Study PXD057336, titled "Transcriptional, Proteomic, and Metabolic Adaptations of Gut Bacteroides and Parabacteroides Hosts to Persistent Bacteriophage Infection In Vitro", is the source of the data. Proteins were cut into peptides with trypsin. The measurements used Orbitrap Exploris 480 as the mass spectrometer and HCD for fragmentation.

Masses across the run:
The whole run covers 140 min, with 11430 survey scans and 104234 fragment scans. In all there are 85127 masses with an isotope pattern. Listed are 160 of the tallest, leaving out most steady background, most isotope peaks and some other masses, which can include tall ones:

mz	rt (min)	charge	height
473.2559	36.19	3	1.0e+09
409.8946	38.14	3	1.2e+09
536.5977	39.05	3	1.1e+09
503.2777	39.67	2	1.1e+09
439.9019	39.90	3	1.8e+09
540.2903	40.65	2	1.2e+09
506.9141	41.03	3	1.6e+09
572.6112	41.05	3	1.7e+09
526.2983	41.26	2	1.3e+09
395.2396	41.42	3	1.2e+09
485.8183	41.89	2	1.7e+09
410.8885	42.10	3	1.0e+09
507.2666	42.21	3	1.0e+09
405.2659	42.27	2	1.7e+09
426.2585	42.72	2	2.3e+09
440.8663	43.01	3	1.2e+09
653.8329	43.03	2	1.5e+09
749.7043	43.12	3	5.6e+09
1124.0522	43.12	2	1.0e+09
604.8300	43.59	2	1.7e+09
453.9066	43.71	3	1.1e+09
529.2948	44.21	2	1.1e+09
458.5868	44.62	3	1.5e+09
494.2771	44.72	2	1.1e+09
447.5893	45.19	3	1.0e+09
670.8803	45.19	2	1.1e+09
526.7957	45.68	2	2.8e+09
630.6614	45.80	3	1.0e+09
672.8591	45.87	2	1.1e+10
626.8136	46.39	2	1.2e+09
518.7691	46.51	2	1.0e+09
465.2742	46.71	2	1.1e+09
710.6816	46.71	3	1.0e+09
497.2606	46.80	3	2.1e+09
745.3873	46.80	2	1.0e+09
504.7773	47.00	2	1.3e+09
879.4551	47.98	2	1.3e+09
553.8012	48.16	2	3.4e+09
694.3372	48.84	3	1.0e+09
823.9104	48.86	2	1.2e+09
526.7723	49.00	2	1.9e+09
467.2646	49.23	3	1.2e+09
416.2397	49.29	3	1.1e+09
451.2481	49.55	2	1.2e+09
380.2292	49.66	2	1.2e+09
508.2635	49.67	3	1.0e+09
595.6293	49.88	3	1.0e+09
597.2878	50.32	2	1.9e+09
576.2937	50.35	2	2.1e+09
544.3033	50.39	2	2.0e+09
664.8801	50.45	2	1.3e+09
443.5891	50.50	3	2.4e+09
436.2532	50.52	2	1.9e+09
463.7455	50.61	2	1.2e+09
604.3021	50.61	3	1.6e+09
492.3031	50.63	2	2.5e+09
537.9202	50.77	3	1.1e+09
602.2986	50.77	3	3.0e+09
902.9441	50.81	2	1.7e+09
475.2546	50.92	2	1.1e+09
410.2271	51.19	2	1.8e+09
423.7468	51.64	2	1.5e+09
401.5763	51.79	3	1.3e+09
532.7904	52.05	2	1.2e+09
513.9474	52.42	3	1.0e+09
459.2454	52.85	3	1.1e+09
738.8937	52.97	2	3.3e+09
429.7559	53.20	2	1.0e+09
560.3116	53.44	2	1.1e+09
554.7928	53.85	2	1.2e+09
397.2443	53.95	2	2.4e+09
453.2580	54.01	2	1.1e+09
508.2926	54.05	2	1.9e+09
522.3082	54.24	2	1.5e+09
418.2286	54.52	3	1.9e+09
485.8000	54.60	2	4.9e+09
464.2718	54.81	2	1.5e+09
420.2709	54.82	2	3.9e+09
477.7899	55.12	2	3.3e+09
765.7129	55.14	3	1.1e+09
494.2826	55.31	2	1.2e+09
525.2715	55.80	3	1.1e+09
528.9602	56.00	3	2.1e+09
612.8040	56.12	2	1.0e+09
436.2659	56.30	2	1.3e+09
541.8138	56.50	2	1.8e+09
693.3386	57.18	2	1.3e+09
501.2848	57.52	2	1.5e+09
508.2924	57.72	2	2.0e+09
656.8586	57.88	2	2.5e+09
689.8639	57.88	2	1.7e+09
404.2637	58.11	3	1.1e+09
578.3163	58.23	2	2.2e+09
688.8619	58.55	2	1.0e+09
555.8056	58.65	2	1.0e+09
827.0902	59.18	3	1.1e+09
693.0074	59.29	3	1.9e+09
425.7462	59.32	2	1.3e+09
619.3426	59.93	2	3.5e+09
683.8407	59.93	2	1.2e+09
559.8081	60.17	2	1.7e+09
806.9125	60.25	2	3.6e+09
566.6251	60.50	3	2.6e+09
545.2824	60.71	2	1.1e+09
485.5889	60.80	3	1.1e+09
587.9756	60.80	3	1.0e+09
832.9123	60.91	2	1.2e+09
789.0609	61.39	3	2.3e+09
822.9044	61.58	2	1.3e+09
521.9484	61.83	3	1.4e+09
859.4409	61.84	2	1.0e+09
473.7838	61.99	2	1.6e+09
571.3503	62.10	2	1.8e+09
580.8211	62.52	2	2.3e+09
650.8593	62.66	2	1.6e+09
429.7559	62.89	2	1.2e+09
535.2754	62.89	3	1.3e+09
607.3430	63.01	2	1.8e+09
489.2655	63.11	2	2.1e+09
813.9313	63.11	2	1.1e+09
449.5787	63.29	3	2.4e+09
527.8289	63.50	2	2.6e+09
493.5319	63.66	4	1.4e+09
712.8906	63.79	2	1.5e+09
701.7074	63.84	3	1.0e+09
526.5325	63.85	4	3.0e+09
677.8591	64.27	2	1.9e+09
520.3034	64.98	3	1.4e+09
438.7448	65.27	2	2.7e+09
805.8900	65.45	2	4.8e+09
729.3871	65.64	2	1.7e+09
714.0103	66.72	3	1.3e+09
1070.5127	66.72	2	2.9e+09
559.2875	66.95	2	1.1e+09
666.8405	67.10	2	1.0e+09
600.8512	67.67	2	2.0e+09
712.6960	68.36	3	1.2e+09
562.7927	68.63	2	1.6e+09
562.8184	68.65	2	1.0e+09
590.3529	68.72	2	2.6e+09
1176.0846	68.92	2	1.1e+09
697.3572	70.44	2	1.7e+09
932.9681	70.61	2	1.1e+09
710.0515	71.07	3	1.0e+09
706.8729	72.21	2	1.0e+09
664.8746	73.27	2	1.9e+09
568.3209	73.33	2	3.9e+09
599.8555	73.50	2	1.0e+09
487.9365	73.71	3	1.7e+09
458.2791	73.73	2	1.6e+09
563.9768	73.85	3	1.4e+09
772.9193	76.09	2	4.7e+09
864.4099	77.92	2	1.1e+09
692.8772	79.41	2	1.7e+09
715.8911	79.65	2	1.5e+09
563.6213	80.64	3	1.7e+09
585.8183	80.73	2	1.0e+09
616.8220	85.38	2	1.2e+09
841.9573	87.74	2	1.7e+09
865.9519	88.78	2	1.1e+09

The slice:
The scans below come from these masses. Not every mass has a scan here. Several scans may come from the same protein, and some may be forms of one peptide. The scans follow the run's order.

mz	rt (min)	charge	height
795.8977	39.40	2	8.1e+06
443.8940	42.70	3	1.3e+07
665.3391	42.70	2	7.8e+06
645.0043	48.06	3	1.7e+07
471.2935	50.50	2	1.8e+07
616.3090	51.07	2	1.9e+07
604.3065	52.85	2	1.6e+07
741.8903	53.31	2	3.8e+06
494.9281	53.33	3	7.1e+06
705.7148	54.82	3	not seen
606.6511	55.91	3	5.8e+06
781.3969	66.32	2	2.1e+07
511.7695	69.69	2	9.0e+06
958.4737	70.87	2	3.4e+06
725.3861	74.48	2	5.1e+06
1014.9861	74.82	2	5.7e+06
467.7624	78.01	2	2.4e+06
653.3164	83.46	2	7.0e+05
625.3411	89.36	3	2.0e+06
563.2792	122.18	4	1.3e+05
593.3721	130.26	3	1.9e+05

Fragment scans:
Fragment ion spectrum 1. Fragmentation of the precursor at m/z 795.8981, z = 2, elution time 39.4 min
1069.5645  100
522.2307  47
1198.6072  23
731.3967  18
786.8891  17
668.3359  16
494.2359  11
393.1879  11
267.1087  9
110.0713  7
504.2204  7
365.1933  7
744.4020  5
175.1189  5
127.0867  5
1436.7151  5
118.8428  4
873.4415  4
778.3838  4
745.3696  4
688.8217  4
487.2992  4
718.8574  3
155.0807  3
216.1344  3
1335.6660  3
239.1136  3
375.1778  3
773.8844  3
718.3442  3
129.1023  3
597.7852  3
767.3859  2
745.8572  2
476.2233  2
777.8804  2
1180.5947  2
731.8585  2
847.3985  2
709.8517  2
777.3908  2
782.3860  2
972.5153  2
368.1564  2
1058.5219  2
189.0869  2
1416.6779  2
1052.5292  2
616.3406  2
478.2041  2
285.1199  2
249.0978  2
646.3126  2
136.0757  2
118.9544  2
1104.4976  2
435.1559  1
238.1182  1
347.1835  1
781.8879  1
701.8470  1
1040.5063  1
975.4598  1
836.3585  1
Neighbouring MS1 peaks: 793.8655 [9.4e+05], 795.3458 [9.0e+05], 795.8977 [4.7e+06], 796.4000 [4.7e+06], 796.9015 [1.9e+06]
ID: no reliable match

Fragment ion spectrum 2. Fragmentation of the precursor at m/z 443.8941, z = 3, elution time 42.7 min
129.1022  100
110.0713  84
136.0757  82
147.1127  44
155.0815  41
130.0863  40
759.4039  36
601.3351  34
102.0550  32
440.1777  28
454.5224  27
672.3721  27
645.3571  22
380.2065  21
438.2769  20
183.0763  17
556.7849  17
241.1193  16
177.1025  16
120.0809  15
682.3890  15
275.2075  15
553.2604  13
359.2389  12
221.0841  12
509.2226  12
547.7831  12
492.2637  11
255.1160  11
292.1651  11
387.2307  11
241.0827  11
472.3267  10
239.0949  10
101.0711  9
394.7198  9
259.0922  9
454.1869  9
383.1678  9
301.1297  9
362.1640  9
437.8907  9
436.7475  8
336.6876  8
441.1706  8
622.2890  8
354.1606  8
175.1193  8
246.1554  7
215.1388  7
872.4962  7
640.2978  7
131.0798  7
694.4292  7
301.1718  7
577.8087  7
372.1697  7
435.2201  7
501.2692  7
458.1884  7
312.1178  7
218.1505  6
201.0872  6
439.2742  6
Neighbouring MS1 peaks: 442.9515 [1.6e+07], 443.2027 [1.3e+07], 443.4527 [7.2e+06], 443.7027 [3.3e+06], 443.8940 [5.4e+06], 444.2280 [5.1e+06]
ID: QAEELSAYYKK (very high, 99%)
What each peak is: 129.10 is y_1-H2O, 136.08 is immonium Y, 147.11 is y_1, 130.09 is y_1-NH3, 759.40 is y_6, 601.34 is y_4, 102.06 is immonium E, 440.18 is b_4-H2O, 672.37 is y_5, 380.21 is y_6++, 438.28 is y_3, 183.08 is b_2-NH3, 556.78 is y_9-H2O++, 275.21 is y_2, 553.26 is b_5-H2O, 492.26 is y_8-H2O++, 292.17 is internal YK, 241.08 is internal EE-H2O, 101.07 is a_1, 259.09 is internal EE, 437.89 is parent-H2O+++, 436.75 is y_7++, 336.69 is y_5++, 872.50 is y_7, 640.30 is b_6-H2O, 301.17 is y_4++, 501.27 is y_8++, 458.19 is b_4, 312.12 is b_3-NH3, 201.09 is internal AE

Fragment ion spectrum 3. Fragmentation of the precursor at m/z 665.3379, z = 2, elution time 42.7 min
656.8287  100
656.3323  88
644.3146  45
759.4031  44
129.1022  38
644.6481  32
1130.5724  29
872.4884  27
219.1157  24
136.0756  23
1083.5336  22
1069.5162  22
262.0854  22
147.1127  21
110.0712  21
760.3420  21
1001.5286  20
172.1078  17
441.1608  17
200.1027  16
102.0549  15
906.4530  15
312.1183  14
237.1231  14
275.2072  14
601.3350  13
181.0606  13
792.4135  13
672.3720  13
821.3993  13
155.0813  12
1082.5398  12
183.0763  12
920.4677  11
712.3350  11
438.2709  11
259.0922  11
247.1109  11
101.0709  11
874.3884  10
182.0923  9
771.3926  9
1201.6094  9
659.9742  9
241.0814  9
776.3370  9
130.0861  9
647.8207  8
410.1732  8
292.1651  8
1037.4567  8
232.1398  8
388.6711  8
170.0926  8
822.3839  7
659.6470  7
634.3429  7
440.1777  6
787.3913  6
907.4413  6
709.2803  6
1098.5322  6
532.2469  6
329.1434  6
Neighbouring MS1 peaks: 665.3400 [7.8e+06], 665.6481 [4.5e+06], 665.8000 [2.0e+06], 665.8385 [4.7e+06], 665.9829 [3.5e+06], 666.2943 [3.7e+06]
Same neutral mass as scan 2, at another charge and at about the same time. The peaks in common include scan 2's y_1, y_2, y_3, y_4, y_5, y_6 and y_7.
ID: QAEELSAYYKK (very high, 99%)
What each peak is: 656.83 is parent-NH3++, 656.33 is parent-H2O++, 759.40 is y_6, 129.10 is y_1-H2O, 1130.57 is y_9, 872.49 is y_7, 136.08 is immonium Y, 147.11 is y_1, 1001.53 is y_8, 172.11 is a_2, 441.16 is b_4-NH3, 200.10 is b_2, 102.05 is immonium E, 312.12 is b_3-NH3, 275.21 is y_2, 601.34 is y_4, 672.37 is y_5, 183.08 is b_2-NH3, 438.27 is y_3, 259.09 is internal EE, 101.07 is a_1, 874.39 is b_8-H2O, 182.09 is b_2-H2O, 1201.61 is y_10, 241.08 is internal EE-H2O, 130.09 is y_1-NH3, 292.17 is internal YK, 1037.46 is b_9-H2O, 440.18 is b_4-H2O, 329.14 is b_3
Apparently also in the isolation window: NRGVVM[Oxidation]NPVDHPMGGGEGR/3 at m/z 665.65, with 232.14 is y_2, 532.25 is y_6, 760.34 is y_8, 787.39 is b_7, 1098.53 is b_10

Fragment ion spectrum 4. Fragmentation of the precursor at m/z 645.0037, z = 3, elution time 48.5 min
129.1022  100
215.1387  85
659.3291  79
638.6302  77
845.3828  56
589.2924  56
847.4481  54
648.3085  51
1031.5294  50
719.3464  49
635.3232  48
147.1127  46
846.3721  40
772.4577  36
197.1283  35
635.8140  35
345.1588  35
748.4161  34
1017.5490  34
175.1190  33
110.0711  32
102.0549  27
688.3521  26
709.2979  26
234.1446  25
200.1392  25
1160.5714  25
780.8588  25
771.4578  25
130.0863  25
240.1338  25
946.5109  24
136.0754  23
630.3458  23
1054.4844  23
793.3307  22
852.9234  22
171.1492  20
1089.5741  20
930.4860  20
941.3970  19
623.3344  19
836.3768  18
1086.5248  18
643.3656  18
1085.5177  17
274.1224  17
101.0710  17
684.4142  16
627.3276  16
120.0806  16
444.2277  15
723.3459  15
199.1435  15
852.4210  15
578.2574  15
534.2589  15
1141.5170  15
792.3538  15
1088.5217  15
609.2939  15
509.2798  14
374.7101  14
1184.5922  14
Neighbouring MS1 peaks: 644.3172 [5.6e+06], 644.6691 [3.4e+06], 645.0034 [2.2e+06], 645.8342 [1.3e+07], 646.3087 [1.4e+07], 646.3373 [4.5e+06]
ID: no reliable match
Several fragments fit a peptide of similar m/z: IC[Carbamidomethyl]AVKAPGFGDR/2 at m/z 645.83, with 175.12 is y_1, 274.12 is b_2, 345.16 is b_3, 444.23 is b_4, 648.31 is y_6, 719.35 is y_7, 847.45 is y_8, 946.51 is y_9, 1017.55 is y_10

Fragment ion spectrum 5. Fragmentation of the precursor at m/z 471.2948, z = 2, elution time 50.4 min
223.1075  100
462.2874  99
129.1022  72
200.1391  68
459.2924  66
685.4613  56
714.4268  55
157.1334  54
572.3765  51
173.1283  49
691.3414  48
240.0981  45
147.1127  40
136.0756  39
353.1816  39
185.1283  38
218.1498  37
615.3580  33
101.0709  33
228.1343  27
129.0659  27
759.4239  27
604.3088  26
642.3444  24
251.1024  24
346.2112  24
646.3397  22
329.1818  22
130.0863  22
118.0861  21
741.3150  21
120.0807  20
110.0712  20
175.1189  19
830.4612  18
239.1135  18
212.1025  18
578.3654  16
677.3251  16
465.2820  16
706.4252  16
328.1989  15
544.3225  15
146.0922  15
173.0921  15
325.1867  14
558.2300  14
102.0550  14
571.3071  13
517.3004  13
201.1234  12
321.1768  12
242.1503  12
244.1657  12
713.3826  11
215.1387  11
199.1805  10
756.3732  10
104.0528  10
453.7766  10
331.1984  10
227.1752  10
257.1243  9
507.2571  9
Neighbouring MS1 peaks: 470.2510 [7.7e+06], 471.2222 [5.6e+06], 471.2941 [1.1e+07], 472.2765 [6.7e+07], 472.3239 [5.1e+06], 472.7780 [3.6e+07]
ID: QQLLLQAK (very high, 99%)
What each peak is: 462.29 is parent-H2O++, 129.10 is y_1-H2O, 200.14 is y_2-H2O, 459.29 is y_4, 685.46 is y_6, 572.38 is y_5, 240.10 is b_2-NH3, 147.11 is y_1, 353.18 is b_3-NH3, 218.15 is y_2, 101.07 is a_1, 346.21 is y_3, 329.18 is y_3-NH3, 130.09 is y_1-NH3, 239.11 is b_2-H2O, 578.37 is b_5-H2O, 465.28 is b_4-H2O, 706.43 is b_6-H2O, 328.20 is y_3-H2O, 201.12 is y_2-NH3, 257.12 is b_2
Apparently also in the isolation window: LAIEKEAAV/2 at m/z 472.28, with 118.09 is y_1, 185.13 is b_2, 517.30 is y_5, 646.34 is y_6, 759.42 is y_7, 830.46 is y_8

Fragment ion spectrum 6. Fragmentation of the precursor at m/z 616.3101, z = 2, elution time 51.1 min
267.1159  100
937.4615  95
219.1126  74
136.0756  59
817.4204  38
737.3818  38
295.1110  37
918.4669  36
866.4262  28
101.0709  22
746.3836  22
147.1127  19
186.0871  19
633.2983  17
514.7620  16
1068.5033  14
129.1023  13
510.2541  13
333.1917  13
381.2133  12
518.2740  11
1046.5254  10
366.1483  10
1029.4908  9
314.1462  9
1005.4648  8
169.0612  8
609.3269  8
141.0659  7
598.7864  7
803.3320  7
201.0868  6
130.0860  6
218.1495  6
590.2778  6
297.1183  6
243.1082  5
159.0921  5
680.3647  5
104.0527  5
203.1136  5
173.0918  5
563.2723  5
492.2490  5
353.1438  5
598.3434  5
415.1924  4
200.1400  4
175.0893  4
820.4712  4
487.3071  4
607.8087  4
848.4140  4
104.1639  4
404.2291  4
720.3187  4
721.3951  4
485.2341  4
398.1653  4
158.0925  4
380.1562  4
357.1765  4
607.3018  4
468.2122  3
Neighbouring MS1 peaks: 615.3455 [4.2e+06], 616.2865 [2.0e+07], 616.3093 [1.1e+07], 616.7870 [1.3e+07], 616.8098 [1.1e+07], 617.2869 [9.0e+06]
ID: ANQTALDNAWK (very high, 99%)
What each peak is: 817.42 is y_7, 918.47 is y_8, 101.07 is immonium Q, 746.38 is y_6, 147.11 is y_1, 186.09 is b_2, 633.30 is y_5, 514.76 is y_9-H2O++, 129.10 is y_1-H2O, 333.19 is y_2, 518.27 is y_4, 1046.53 is y_9, 1029.49 is y_9-NH3, 314.15 is b_3, 169.06 is b_2-NH3, 130.09 is y_1-NH3, 297.12 is b_3-NH3, 159.09 is immonium W, 415.19 is b_4, 607.81 is parent-H2O++ isotope, 404.23 is y_3, 398.17 is b_4-NH3, 158.09 is a_2, 607.30 is parent-H2O++
Apparently also in the isolation window: YMAEGAVEYAK/2 at m/z 616.29, with 218.15 is y_2, 295.11 is b_2, 366.15 is b_3, 381.21 is y_3, 510.25 is y_4, 609.33 is y_5, 680.36 is y_6, 737.38 is y_7, 866.43 is y_8, 937.46 is y_9, 1068.50 is y_10

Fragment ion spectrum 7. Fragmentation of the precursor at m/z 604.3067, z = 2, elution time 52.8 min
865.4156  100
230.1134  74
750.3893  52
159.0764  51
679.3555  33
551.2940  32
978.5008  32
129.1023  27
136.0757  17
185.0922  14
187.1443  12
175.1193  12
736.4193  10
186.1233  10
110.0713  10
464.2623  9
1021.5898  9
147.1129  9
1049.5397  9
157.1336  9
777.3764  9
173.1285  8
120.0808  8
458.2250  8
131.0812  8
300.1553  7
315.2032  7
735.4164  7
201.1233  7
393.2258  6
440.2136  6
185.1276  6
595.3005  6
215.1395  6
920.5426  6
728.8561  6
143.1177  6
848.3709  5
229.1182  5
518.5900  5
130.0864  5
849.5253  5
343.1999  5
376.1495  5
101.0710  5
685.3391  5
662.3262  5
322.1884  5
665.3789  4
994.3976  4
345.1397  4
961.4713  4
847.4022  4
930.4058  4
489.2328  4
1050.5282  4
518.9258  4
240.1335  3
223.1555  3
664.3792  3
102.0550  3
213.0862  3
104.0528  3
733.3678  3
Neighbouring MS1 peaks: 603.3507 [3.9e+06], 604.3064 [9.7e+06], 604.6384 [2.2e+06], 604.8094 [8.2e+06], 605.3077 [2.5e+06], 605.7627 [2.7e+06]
ID: TGALDAQSAAFR (very high, 99%)
What each peak is: 865.42 is y_8, 230.11 is b_3, 750.39 is y_7, 159.08 is b_2, 679.36 is y_6, 551.29 is y_5, 978.50 is y_9, 175.12 is y_1, 464.26 is y_4, 1049.54 is y_10, 157.13 is internal AL-CO, 120.08 is immonium F, 458.23 is b_5, 131.08 is a_2, 300.16 is internal ALD, 315.20 is a_4, 201.12 is internal LD-CO, 393.23 is y_3, 440.21 is b_5-H2O, 185.13 is internal AL, 595.30 is parent-H2O++, 229.12 is internal LD, 343.20 is b_4, 101.07 is immonium Q, 662.33 is y_6-NH3, 322.19 is y_2, 961.47 is y_9-NH3, 847.40 is y_8-H2O, 733.37 is y_7-NH3

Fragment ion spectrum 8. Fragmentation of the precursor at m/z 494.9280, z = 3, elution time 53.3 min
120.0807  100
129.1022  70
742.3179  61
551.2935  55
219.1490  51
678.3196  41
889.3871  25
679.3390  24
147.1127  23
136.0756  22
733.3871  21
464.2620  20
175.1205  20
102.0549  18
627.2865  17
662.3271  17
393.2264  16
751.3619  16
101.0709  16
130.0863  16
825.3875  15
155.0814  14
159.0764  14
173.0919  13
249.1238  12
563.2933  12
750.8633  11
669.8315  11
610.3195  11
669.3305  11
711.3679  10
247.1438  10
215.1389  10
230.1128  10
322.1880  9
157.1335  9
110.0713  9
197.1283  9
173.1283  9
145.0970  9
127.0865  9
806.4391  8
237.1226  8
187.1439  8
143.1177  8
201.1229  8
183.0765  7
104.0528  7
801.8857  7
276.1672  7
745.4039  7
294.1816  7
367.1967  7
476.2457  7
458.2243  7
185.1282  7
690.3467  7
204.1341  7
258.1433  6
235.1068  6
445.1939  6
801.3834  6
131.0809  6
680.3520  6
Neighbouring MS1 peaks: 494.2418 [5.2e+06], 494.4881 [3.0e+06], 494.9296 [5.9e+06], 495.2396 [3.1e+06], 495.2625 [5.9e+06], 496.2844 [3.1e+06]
Relative to scan 7, this peptide measures about 275.16 Da heavier. Shared peaks include that scan's y_1, y_2, y_3, y_4 and y_5. Shifted by that mass: that scan's b_5 to 733.39 (b_7 here).
ID: FKTGALDAQSAAFR (very high, 99%)
What each peak is: 120.08 is immonium F, 551.29 is y_5, 733.39 is b_7, 464.26 is y_4, 175.12 is y_1, 662.33 is y_6-NH3, 393.23 is y_3, 101.07 is immonium Q, 230.11 is internal TGA, 322.19 is y_2, 276.17 is b_2, 367.20 is b_7++, 458.22 is b_9-NH3++

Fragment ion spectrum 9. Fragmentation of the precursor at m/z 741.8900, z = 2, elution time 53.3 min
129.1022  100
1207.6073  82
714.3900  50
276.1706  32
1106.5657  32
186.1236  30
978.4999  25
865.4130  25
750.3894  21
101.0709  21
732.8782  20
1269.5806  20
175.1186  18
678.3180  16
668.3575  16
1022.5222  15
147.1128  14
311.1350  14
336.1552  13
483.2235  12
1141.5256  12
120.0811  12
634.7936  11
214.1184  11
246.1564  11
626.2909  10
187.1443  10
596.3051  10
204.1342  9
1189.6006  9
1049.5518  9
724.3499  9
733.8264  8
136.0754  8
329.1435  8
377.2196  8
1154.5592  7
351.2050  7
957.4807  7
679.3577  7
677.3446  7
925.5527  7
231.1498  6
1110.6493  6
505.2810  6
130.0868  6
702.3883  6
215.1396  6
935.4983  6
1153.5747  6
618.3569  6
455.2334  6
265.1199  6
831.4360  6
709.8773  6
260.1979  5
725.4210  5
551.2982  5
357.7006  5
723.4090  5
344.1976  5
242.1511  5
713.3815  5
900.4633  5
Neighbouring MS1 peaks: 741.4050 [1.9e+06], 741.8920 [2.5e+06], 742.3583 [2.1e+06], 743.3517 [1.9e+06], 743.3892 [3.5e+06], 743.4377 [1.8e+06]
Same neutral mass as scan 8, in a different charge state and at about the same time. Shared peaks include scan 8's b_2, y_1 and y_5.
ID: FKTGALDAQSAAFR (very high, 99%)
What each peak is: 1207.61 is y_12, 276.17 is b_2, 1106.57 is y_11, 978.50 is y_9, 865.41 is y_8, 750.39 is y_7, 101.07 is immonium Q, 732.88 is parent-H2O++, 175.12 is y_1, 668.36 is y_13++, 120.08 is immonium F, 1189.60 is y_12-H2O, 1049.55 is y_10, 377.22 is b_3, 679.36 is y_6, 505.28 is b_5, 618.36 is b_6, 551.30 is y_5, 242.15 is internal GAL

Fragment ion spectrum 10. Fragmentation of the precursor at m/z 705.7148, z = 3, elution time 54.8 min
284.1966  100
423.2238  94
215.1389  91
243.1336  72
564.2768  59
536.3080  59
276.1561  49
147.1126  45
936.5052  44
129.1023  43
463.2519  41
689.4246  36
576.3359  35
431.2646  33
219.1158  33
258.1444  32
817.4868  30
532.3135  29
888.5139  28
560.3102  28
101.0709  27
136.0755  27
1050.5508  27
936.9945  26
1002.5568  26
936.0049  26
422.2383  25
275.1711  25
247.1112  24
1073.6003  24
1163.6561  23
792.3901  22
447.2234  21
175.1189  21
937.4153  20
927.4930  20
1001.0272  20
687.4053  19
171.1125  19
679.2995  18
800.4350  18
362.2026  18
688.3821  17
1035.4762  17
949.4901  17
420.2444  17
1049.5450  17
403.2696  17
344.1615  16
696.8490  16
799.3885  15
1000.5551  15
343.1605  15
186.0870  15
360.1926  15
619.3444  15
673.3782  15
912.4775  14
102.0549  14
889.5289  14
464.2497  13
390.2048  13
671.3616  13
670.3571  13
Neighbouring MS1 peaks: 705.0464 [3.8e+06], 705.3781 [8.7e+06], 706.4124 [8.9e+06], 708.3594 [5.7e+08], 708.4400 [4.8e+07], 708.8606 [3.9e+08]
ID: IEANNKELQANAQLITSQK isolated at M+2 (very high, 98%)
What each peak is: 215.14 is a_2, 243.13 is b_2, 147.11 is y_1, 936.51 is y_17++ isotope, 129.10 is y_1-H2O, 463.25 is y_4, 689.42 is y_6, 576.34 is y_5, 258.14 is y_2-NH3, 817.49 is y_7, 888.51 is y_8, 101.07 is immonium Q, 1002.56 is y_9, 936.00 is y_17++, 275.17 is y_2, 1073.60 is y_10, 927.49 is y_17-NH3++, 362.20 is y_3, 799.39 is b_7, 912.48 is b_8, 102.05 is immonium E, 671.36 is b_6 isotope, 670.36 is b_6

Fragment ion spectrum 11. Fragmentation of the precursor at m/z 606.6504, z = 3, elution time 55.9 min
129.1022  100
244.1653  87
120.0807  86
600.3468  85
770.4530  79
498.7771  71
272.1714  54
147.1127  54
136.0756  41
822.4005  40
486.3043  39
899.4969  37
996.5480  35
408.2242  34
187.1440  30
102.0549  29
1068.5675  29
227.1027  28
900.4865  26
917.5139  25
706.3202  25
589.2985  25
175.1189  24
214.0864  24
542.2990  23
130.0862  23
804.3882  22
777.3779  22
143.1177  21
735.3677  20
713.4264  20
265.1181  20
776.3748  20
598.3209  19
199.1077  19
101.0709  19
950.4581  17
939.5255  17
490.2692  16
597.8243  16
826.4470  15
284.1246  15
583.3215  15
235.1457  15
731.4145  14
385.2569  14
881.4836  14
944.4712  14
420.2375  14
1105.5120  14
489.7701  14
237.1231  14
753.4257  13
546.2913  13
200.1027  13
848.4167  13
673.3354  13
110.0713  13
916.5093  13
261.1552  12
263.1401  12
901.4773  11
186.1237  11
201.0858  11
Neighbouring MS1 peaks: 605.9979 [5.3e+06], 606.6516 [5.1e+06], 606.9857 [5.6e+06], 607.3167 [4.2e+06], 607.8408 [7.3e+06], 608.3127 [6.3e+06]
ID: AGKYSVESPEGLNTIPR (very high, 99%)
What each peak is: 120.08 is b_3-H2O++, 600.35 is y_5, 770.45 is y_7, 498.78 is y_9++, 272.17 is y_2, 136.08 is immonium Y, 822.40 is b_8, 486.30 is y_4, 899.50 is y_8, 996.55 is y_9, 102.05 is immonium E, 227.10 is internal PE, 589.30 is b_6-NH3, 175.12 is y_1, 542.30 is y_10++, 804.39 is b_8-H2O, 735.37 is b_7, 713.43 is y_6, 199.11 is internal PE-CO, 101.07 is a_2, 490.27 is y_9-NH3++, 284.12 is internal PEG, 583.32 is y_5-NH3, 385.26 is y_3, 881.48 is y_8-H2O, 1105.51 is b_11, 489.77 is y_9-H2O++, 753.43 is y_7-NH3, 186.12 is internal GK

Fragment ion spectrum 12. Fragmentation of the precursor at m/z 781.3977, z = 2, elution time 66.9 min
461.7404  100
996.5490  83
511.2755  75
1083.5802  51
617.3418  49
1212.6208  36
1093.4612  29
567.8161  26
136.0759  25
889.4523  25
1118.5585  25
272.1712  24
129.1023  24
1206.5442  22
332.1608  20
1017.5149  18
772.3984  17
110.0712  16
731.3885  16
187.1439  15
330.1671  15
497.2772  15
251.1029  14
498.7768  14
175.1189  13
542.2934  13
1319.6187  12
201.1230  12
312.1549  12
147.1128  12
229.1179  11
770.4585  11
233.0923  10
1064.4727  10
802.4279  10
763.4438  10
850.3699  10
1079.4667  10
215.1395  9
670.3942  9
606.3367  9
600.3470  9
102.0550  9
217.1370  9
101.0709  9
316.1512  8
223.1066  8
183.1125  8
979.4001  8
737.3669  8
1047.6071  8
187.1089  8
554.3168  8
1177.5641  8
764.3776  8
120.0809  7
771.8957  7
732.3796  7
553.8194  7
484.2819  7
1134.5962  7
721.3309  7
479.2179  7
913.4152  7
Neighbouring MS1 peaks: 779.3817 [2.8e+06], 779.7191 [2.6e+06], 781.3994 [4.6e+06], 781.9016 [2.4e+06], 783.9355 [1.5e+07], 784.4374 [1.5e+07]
Against scan 11, the neutral mass is about 256.15 Da lighter. Recurring here: that scan's y_1, y_2, y_5, y_7, y_9, y_9++ and y_10++. Moved by the same mass: scan 11's b_7 to 479.22 (b_4 here).
ID: YSVESPEGLNTIPR (very high, 99%)
What each peak is: 996.55 is y_9, 1083.58 is y_10, 1212.62 is y_11, 136.08 is immonium Y, 272.17 is y_2, 332.16 is b_3-H2O, 772.40 is parent-H2O++, 251.10 is b_2, 498.78 is y_9++, 175.12 is y_1, 542.29 is y_10++, 770.46 is y_7, 233.09 is b_2-H2O, 600.35 is y_5, 102.06 is immonium E, 316.15 is internal SVE, 223.11 is a_2, 479.22 is b_4

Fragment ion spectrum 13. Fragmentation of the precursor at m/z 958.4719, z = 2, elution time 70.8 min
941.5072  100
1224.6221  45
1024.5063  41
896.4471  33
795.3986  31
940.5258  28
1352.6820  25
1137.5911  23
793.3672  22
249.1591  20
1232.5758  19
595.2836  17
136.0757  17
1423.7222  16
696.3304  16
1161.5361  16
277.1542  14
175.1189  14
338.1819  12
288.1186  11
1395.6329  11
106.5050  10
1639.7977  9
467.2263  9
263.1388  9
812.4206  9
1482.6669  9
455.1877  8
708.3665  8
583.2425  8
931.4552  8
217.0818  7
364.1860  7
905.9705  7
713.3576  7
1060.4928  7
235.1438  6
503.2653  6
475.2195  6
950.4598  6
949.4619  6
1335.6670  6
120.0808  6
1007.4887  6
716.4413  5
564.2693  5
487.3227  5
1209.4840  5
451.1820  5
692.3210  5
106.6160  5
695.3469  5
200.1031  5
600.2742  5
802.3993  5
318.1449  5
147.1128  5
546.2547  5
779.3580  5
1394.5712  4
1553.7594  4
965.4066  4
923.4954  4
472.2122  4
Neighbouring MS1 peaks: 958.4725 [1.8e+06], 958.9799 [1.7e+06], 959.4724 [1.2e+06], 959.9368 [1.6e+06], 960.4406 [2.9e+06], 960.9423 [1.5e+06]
ID: LYSEAQSLQTSIQEYR (very high, 99%)
What each peak is: 1224.62 is y_10, 1024.51 is y_8, 896.45 is y_7, 795.40 is y_6, 1352.68 is y_11, 1137.59 is y_9, 249.16 is a_2, 595.28 is y_4, 136.08 is immonium Y, 1423.72 is y_12, 277.15 is b_2, 175.12 is y_1, 338.18 is y_2, 288.12 is internal SEA, 1639.80 is y_14, 467.23 is y_3, 708.37 is y_5, 217.08 is internal SE, 364.19 is b_3, 475.22 is b_4-H2O, 949.46 is parent-H2O++, 1335.67 is y_11-NH3, 1007.49 is y_8-NH3, 564.27 is b_5, 451.18 is internal YSEA, 692.32 is b_6, 200.10 is internal AQ, 546.25 is b_5-H2O, 779.36 is b_7

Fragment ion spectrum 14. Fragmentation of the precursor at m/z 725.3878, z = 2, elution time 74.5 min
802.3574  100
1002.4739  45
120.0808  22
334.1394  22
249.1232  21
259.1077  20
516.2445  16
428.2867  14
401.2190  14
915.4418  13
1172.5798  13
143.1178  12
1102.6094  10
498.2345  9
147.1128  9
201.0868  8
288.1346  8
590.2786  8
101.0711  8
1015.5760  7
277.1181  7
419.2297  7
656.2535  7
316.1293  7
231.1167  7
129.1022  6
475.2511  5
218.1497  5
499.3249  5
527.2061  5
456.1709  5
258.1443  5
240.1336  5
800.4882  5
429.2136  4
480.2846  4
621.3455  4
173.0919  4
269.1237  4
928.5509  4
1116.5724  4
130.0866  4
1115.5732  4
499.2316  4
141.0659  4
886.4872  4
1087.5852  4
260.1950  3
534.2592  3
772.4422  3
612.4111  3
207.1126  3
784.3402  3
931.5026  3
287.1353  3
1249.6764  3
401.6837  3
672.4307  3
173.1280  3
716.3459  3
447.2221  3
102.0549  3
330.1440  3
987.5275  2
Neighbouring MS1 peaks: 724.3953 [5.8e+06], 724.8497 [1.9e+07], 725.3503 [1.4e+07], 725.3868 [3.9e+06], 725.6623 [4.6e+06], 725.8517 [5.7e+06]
ID: EAFSSQQDLALLK (high, 90%)
What each peak is: 120.08 is immonium F, 1102.61 is y_10, 147.11 is y_1, 201.09 is b_2, 101.07 is immonium Q, 1015.58 is y_9, 129.10 is y_1-H2O, 800.49 is y_7, 173.09 is a_2, 928.55 is y_8, 130.09 is y_1-NH3, 260.20 is y_2, 1249.68 is y_11, 672.43 is y_6, 102.05 is a_1, 330.14 is b_3-H2O
Apparently also in the isolation window: EFGISIPDDQAEK/2 at m/z 724.85, with 277.12 is b_2, 334.14 is b_3, 447.22 is b_4, 475.25 is y_4, 534.26 is b_5, 590.28 is y_5, 802.36 is y_7, 915.44 is y_8, 1002.47 is y_9, 1172.58 is y_11

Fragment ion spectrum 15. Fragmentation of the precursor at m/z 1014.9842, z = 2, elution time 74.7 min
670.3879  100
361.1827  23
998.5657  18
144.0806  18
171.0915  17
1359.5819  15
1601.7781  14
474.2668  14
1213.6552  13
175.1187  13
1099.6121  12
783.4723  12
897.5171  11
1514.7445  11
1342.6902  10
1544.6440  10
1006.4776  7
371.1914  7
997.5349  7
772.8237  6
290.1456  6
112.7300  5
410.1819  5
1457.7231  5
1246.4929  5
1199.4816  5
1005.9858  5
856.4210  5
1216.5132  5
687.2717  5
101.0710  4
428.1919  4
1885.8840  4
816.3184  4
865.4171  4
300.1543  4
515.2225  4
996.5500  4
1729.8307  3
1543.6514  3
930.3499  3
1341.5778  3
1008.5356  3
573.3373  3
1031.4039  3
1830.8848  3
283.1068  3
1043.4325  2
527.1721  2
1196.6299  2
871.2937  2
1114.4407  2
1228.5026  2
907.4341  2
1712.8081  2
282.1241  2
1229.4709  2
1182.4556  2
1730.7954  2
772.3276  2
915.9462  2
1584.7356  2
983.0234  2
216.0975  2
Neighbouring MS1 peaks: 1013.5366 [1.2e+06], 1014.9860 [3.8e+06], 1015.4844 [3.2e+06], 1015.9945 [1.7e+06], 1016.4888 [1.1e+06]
ID: no confident match

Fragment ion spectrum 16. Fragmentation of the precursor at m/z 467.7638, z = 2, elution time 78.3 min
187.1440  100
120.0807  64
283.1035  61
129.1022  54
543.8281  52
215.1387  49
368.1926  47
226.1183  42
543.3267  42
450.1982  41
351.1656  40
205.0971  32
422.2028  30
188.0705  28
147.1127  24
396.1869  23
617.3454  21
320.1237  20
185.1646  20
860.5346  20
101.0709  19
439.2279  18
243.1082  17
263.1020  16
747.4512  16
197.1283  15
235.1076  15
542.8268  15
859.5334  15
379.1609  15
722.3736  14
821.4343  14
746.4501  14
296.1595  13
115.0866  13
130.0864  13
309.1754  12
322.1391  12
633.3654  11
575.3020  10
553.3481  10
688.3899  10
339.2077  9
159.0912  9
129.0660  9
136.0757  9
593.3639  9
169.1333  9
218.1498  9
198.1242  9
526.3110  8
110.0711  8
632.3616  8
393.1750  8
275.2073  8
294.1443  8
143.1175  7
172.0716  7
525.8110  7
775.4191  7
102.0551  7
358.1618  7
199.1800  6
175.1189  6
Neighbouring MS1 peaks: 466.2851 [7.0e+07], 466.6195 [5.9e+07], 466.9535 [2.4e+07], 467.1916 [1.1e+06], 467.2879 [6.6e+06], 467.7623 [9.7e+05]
ID: none found

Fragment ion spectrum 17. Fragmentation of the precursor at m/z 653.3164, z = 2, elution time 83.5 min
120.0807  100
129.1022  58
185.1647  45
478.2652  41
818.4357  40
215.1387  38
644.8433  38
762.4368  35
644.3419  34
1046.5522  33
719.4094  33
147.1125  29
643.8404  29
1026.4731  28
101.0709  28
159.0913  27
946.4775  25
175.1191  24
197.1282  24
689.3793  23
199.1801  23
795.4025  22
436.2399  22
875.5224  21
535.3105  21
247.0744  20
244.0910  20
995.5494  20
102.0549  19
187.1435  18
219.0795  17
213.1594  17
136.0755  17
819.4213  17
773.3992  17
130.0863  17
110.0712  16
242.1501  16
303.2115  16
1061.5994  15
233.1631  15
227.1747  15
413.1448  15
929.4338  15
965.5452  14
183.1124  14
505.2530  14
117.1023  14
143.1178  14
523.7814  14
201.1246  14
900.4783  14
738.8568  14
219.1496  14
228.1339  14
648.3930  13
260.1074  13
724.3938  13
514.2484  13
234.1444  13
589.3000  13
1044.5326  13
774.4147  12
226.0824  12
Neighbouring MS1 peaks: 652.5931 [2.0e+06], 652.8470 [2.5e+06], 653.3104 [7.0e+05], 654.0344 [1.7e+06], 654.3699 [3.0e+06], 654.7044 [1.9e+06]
ID: DMLQEALMAQR (moderate, 75%); alternatively something else (very low, 25%)
What each peak is: 101.07 is immonium Q, 946.48 is y_8, 175.12 is y_1, 689.38 is y_6, 247.07 is b_2, 102.05 is immonium E, 219.08 is a_2, 505.25 is y_4

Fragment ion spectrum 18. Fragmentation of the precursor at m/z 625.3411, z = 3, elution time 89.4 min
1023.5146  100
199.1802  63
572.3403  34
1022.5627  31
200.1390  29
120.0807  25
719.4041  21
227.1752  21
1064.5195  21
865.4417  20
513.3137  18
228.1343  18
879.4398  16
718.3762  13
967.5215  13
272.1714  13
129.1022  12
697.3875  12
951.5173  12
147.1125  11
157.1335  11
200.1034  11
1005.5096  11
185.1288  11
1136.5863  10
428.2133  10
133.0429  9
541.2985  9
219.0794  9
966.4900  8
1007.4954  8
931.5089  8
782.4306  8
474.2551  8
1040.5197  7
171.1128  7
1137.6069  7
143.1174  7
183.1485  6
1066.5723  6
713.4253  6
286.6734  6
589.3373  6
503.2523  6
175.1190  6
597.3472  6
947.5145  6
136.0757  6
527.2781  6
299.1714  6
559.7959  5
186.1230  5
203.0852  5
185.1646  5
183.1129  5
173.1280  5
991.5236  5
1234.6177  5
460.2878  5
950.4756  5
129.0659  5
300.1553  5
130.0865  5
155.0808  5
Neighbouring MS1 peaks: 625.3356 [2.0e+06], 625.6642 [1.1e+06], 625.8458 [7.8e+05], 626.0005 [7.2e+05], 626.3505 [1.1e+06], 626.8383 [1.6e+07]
ID: IANAGIVGLGGAC[Carbamidomethyl]FPTQVK isolated at M+1 (high, 90%)
What each peak is: 572.34 is y_5, 120.08 is immonium F, 719.40 is y_6, 1064.52 is y_10, 228.13 is internal GLG, 879.44 is y_7, 129.10 is y_1-H2O, 147.11 is y_1, 157.13 is a_2, 185.13 is b_2, 1136.59 is b_13-H2O, 133.04 is immonium C(cam), 1007.50 is y_9, 286.67 is y_5++, 299.17 is b_3, 1234.62 is y_12, 950.48 is y_8, 130.09 is y_1-NH3
Apparently also in the isolation window: IIGTFEEITAR/2 at m/z 625.34, with 175.12 is y_1, 227.18 is b_2, 460.29 is y_4, 718.38 is y_6, 865.44 is y_7, 966.49 is y_8, 1023.51 is y_9

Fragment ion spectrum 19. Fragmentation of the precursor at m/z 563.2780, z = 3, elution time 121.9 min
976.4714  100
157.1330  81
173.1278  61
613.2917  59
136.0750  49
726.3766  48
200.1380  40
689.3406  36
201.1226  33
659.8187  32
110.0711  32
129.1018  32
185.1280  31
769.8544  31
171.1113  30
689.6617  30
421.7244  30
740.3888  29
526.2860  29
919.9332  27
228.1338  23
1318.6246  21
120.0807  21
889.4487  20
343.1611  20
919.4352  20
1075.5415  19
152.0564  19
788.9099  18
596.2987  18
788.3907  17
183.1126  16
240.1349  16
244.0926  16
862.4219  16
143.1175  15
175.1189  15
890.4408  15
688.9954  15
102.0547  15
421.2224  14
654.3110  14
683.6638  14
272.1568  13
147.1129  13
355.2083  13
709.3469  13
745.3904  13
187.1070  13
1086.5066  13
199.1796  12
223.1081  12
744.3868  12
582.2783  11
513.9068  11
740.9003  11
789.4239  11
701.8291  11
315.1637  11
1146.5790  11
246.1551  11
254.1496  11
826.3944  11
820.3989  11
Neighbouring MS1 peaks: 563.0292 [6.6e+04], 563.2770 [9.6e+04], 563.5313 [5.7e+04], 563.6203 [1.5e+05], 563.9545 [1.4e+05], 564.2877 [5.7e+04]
ID: no reliable match
Several fragments fit a peptide of similar m/z: IGTVGDAVSYIEEHAK/3 at m/z 563.62, with 147.11 is y_1, 171.11 is b_2, 355.21 is y_3, 613.29 is y_5, 726.38 is y_6, 976.47 is y_8, 1075.54 is y_9, 1146.58 is y_10, 1318.62 is y_12

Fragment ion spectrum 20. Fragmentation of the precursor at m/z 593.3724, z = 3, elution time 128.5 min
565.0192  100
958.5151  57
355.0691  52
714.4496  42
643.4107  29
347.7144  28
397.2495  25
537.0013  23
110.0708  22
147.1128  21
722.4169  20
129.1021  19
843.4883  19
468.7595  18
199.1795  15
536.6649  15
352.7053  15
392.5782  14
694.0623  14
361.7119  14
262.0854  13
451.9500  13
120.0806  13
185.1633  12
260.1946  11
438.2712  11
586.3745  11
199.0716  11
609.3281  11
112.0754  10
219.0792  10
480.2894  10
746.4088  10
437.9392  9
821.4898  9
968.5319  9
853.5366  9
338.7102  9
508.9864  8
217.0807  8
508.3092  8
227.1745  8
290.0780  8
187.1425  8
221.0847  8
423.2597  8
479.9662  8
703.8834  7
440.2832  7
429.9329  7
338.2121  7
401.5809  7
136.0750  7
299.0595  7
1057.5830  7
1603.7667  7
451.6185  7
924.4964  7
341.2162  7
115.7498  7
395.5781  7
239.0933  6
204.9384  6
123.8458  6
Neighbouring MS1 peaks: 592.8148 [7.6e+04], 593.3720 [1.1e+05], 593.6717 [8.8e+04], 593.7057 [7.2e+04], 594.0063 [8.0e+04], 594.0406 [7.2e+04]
ID: not identified
Several fragments fit a peptide of similar m/z: HKLETLVDEAGNVLIK/3 at m/z 593.67, with 147.11 is y_1, 260.19 is y_2, 643.41 is y_6, 714.45 is y_7, 722.42 is b_6, 821.49 is b_7, 843.49 is y_8, 958.52 is y_9, 1057.58 is y_10

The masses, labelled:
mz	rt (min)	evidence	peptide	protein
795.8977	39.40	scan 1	unlabelled	-
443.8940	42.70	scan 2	QAEELSAYYKK	TolC family protein (A0AAQ0LJM1)
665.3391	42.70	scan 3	QAEELSAYYKK	TolC family protein (A0AAQ0LJM1)
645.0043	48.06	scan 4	unlabelled	-
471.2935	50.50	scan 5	QQLLLQAK	TolC family protein (A0AAQ0LJM1)
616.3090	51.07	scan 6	ANQTALDNAWK	TolC family protein (A0AAQ0LJM1)
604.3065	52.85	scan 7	TGALDAQSAAFR	TolC family protein (A0AAQ0LJM1)
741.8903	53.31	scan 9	FKTGALDAQSAAFR	TolC family protein (A0AAQ0LJM1)
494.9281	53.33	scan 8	FKTGALDAQSAAFR	TolC family protein (A0AAQ0LJM1)
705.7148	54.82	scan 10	IEANNKELQANAQLITSQK isolated at M+2	TolC family protein (A0AAQ0LJM1)
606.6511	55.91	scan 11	AGKYSVESPEGLNTIPR	DUF4943 domain-containing protein (A0A414L4T4)
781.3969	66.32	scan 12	YSVESPEGLNTIPR	DUF4943 domain-containing protein (A0A414L4T4)
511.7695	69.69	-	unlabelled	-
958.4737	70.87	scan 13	LYSEAQSLQTSIQEYR	TolC family protein (A0AAQ0LJM1)
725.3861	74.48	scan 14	EAFSSQQDLALLK	TolC family protein (A0AAQ0LJM1)
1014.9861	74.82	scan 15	unlabelled	-
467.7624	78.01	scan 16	unlabelled	-
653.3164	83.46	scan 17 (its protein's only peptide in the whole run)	DMLQEALMAQR (uncertain)	Gylcosyl hydrolase 115 C-terminal domain-containing protein (A0A139LLM2), if the peptide is right (rests on one peptide)
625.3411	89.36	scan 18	IANAGIVGLGGAC[Carbamidomethyl]FPTQVK isolated at M+1	-
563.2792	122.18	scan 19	unlabelled	-
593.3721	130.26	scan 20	unlabelled	-

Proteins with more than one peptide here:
- Scans 2, 3, 5, 6, 7, 8, 9, 10, 13 and 14: 8 peptides of TolC family protein (DWX27_21245, A0AAQ0LJM1, Bacteroides intestinalis). These scans cover residues 32-50, 103-124, 146-156, 184-194 and 327-355 of its 401 residues.
- Scans 11 and 12: 2 peptides of DUF4943 domain-containing protein (DW712_18100, A0A414L4T4, Bacteroides intestinalis). These scans cover residues 46-62 of its 180 residues.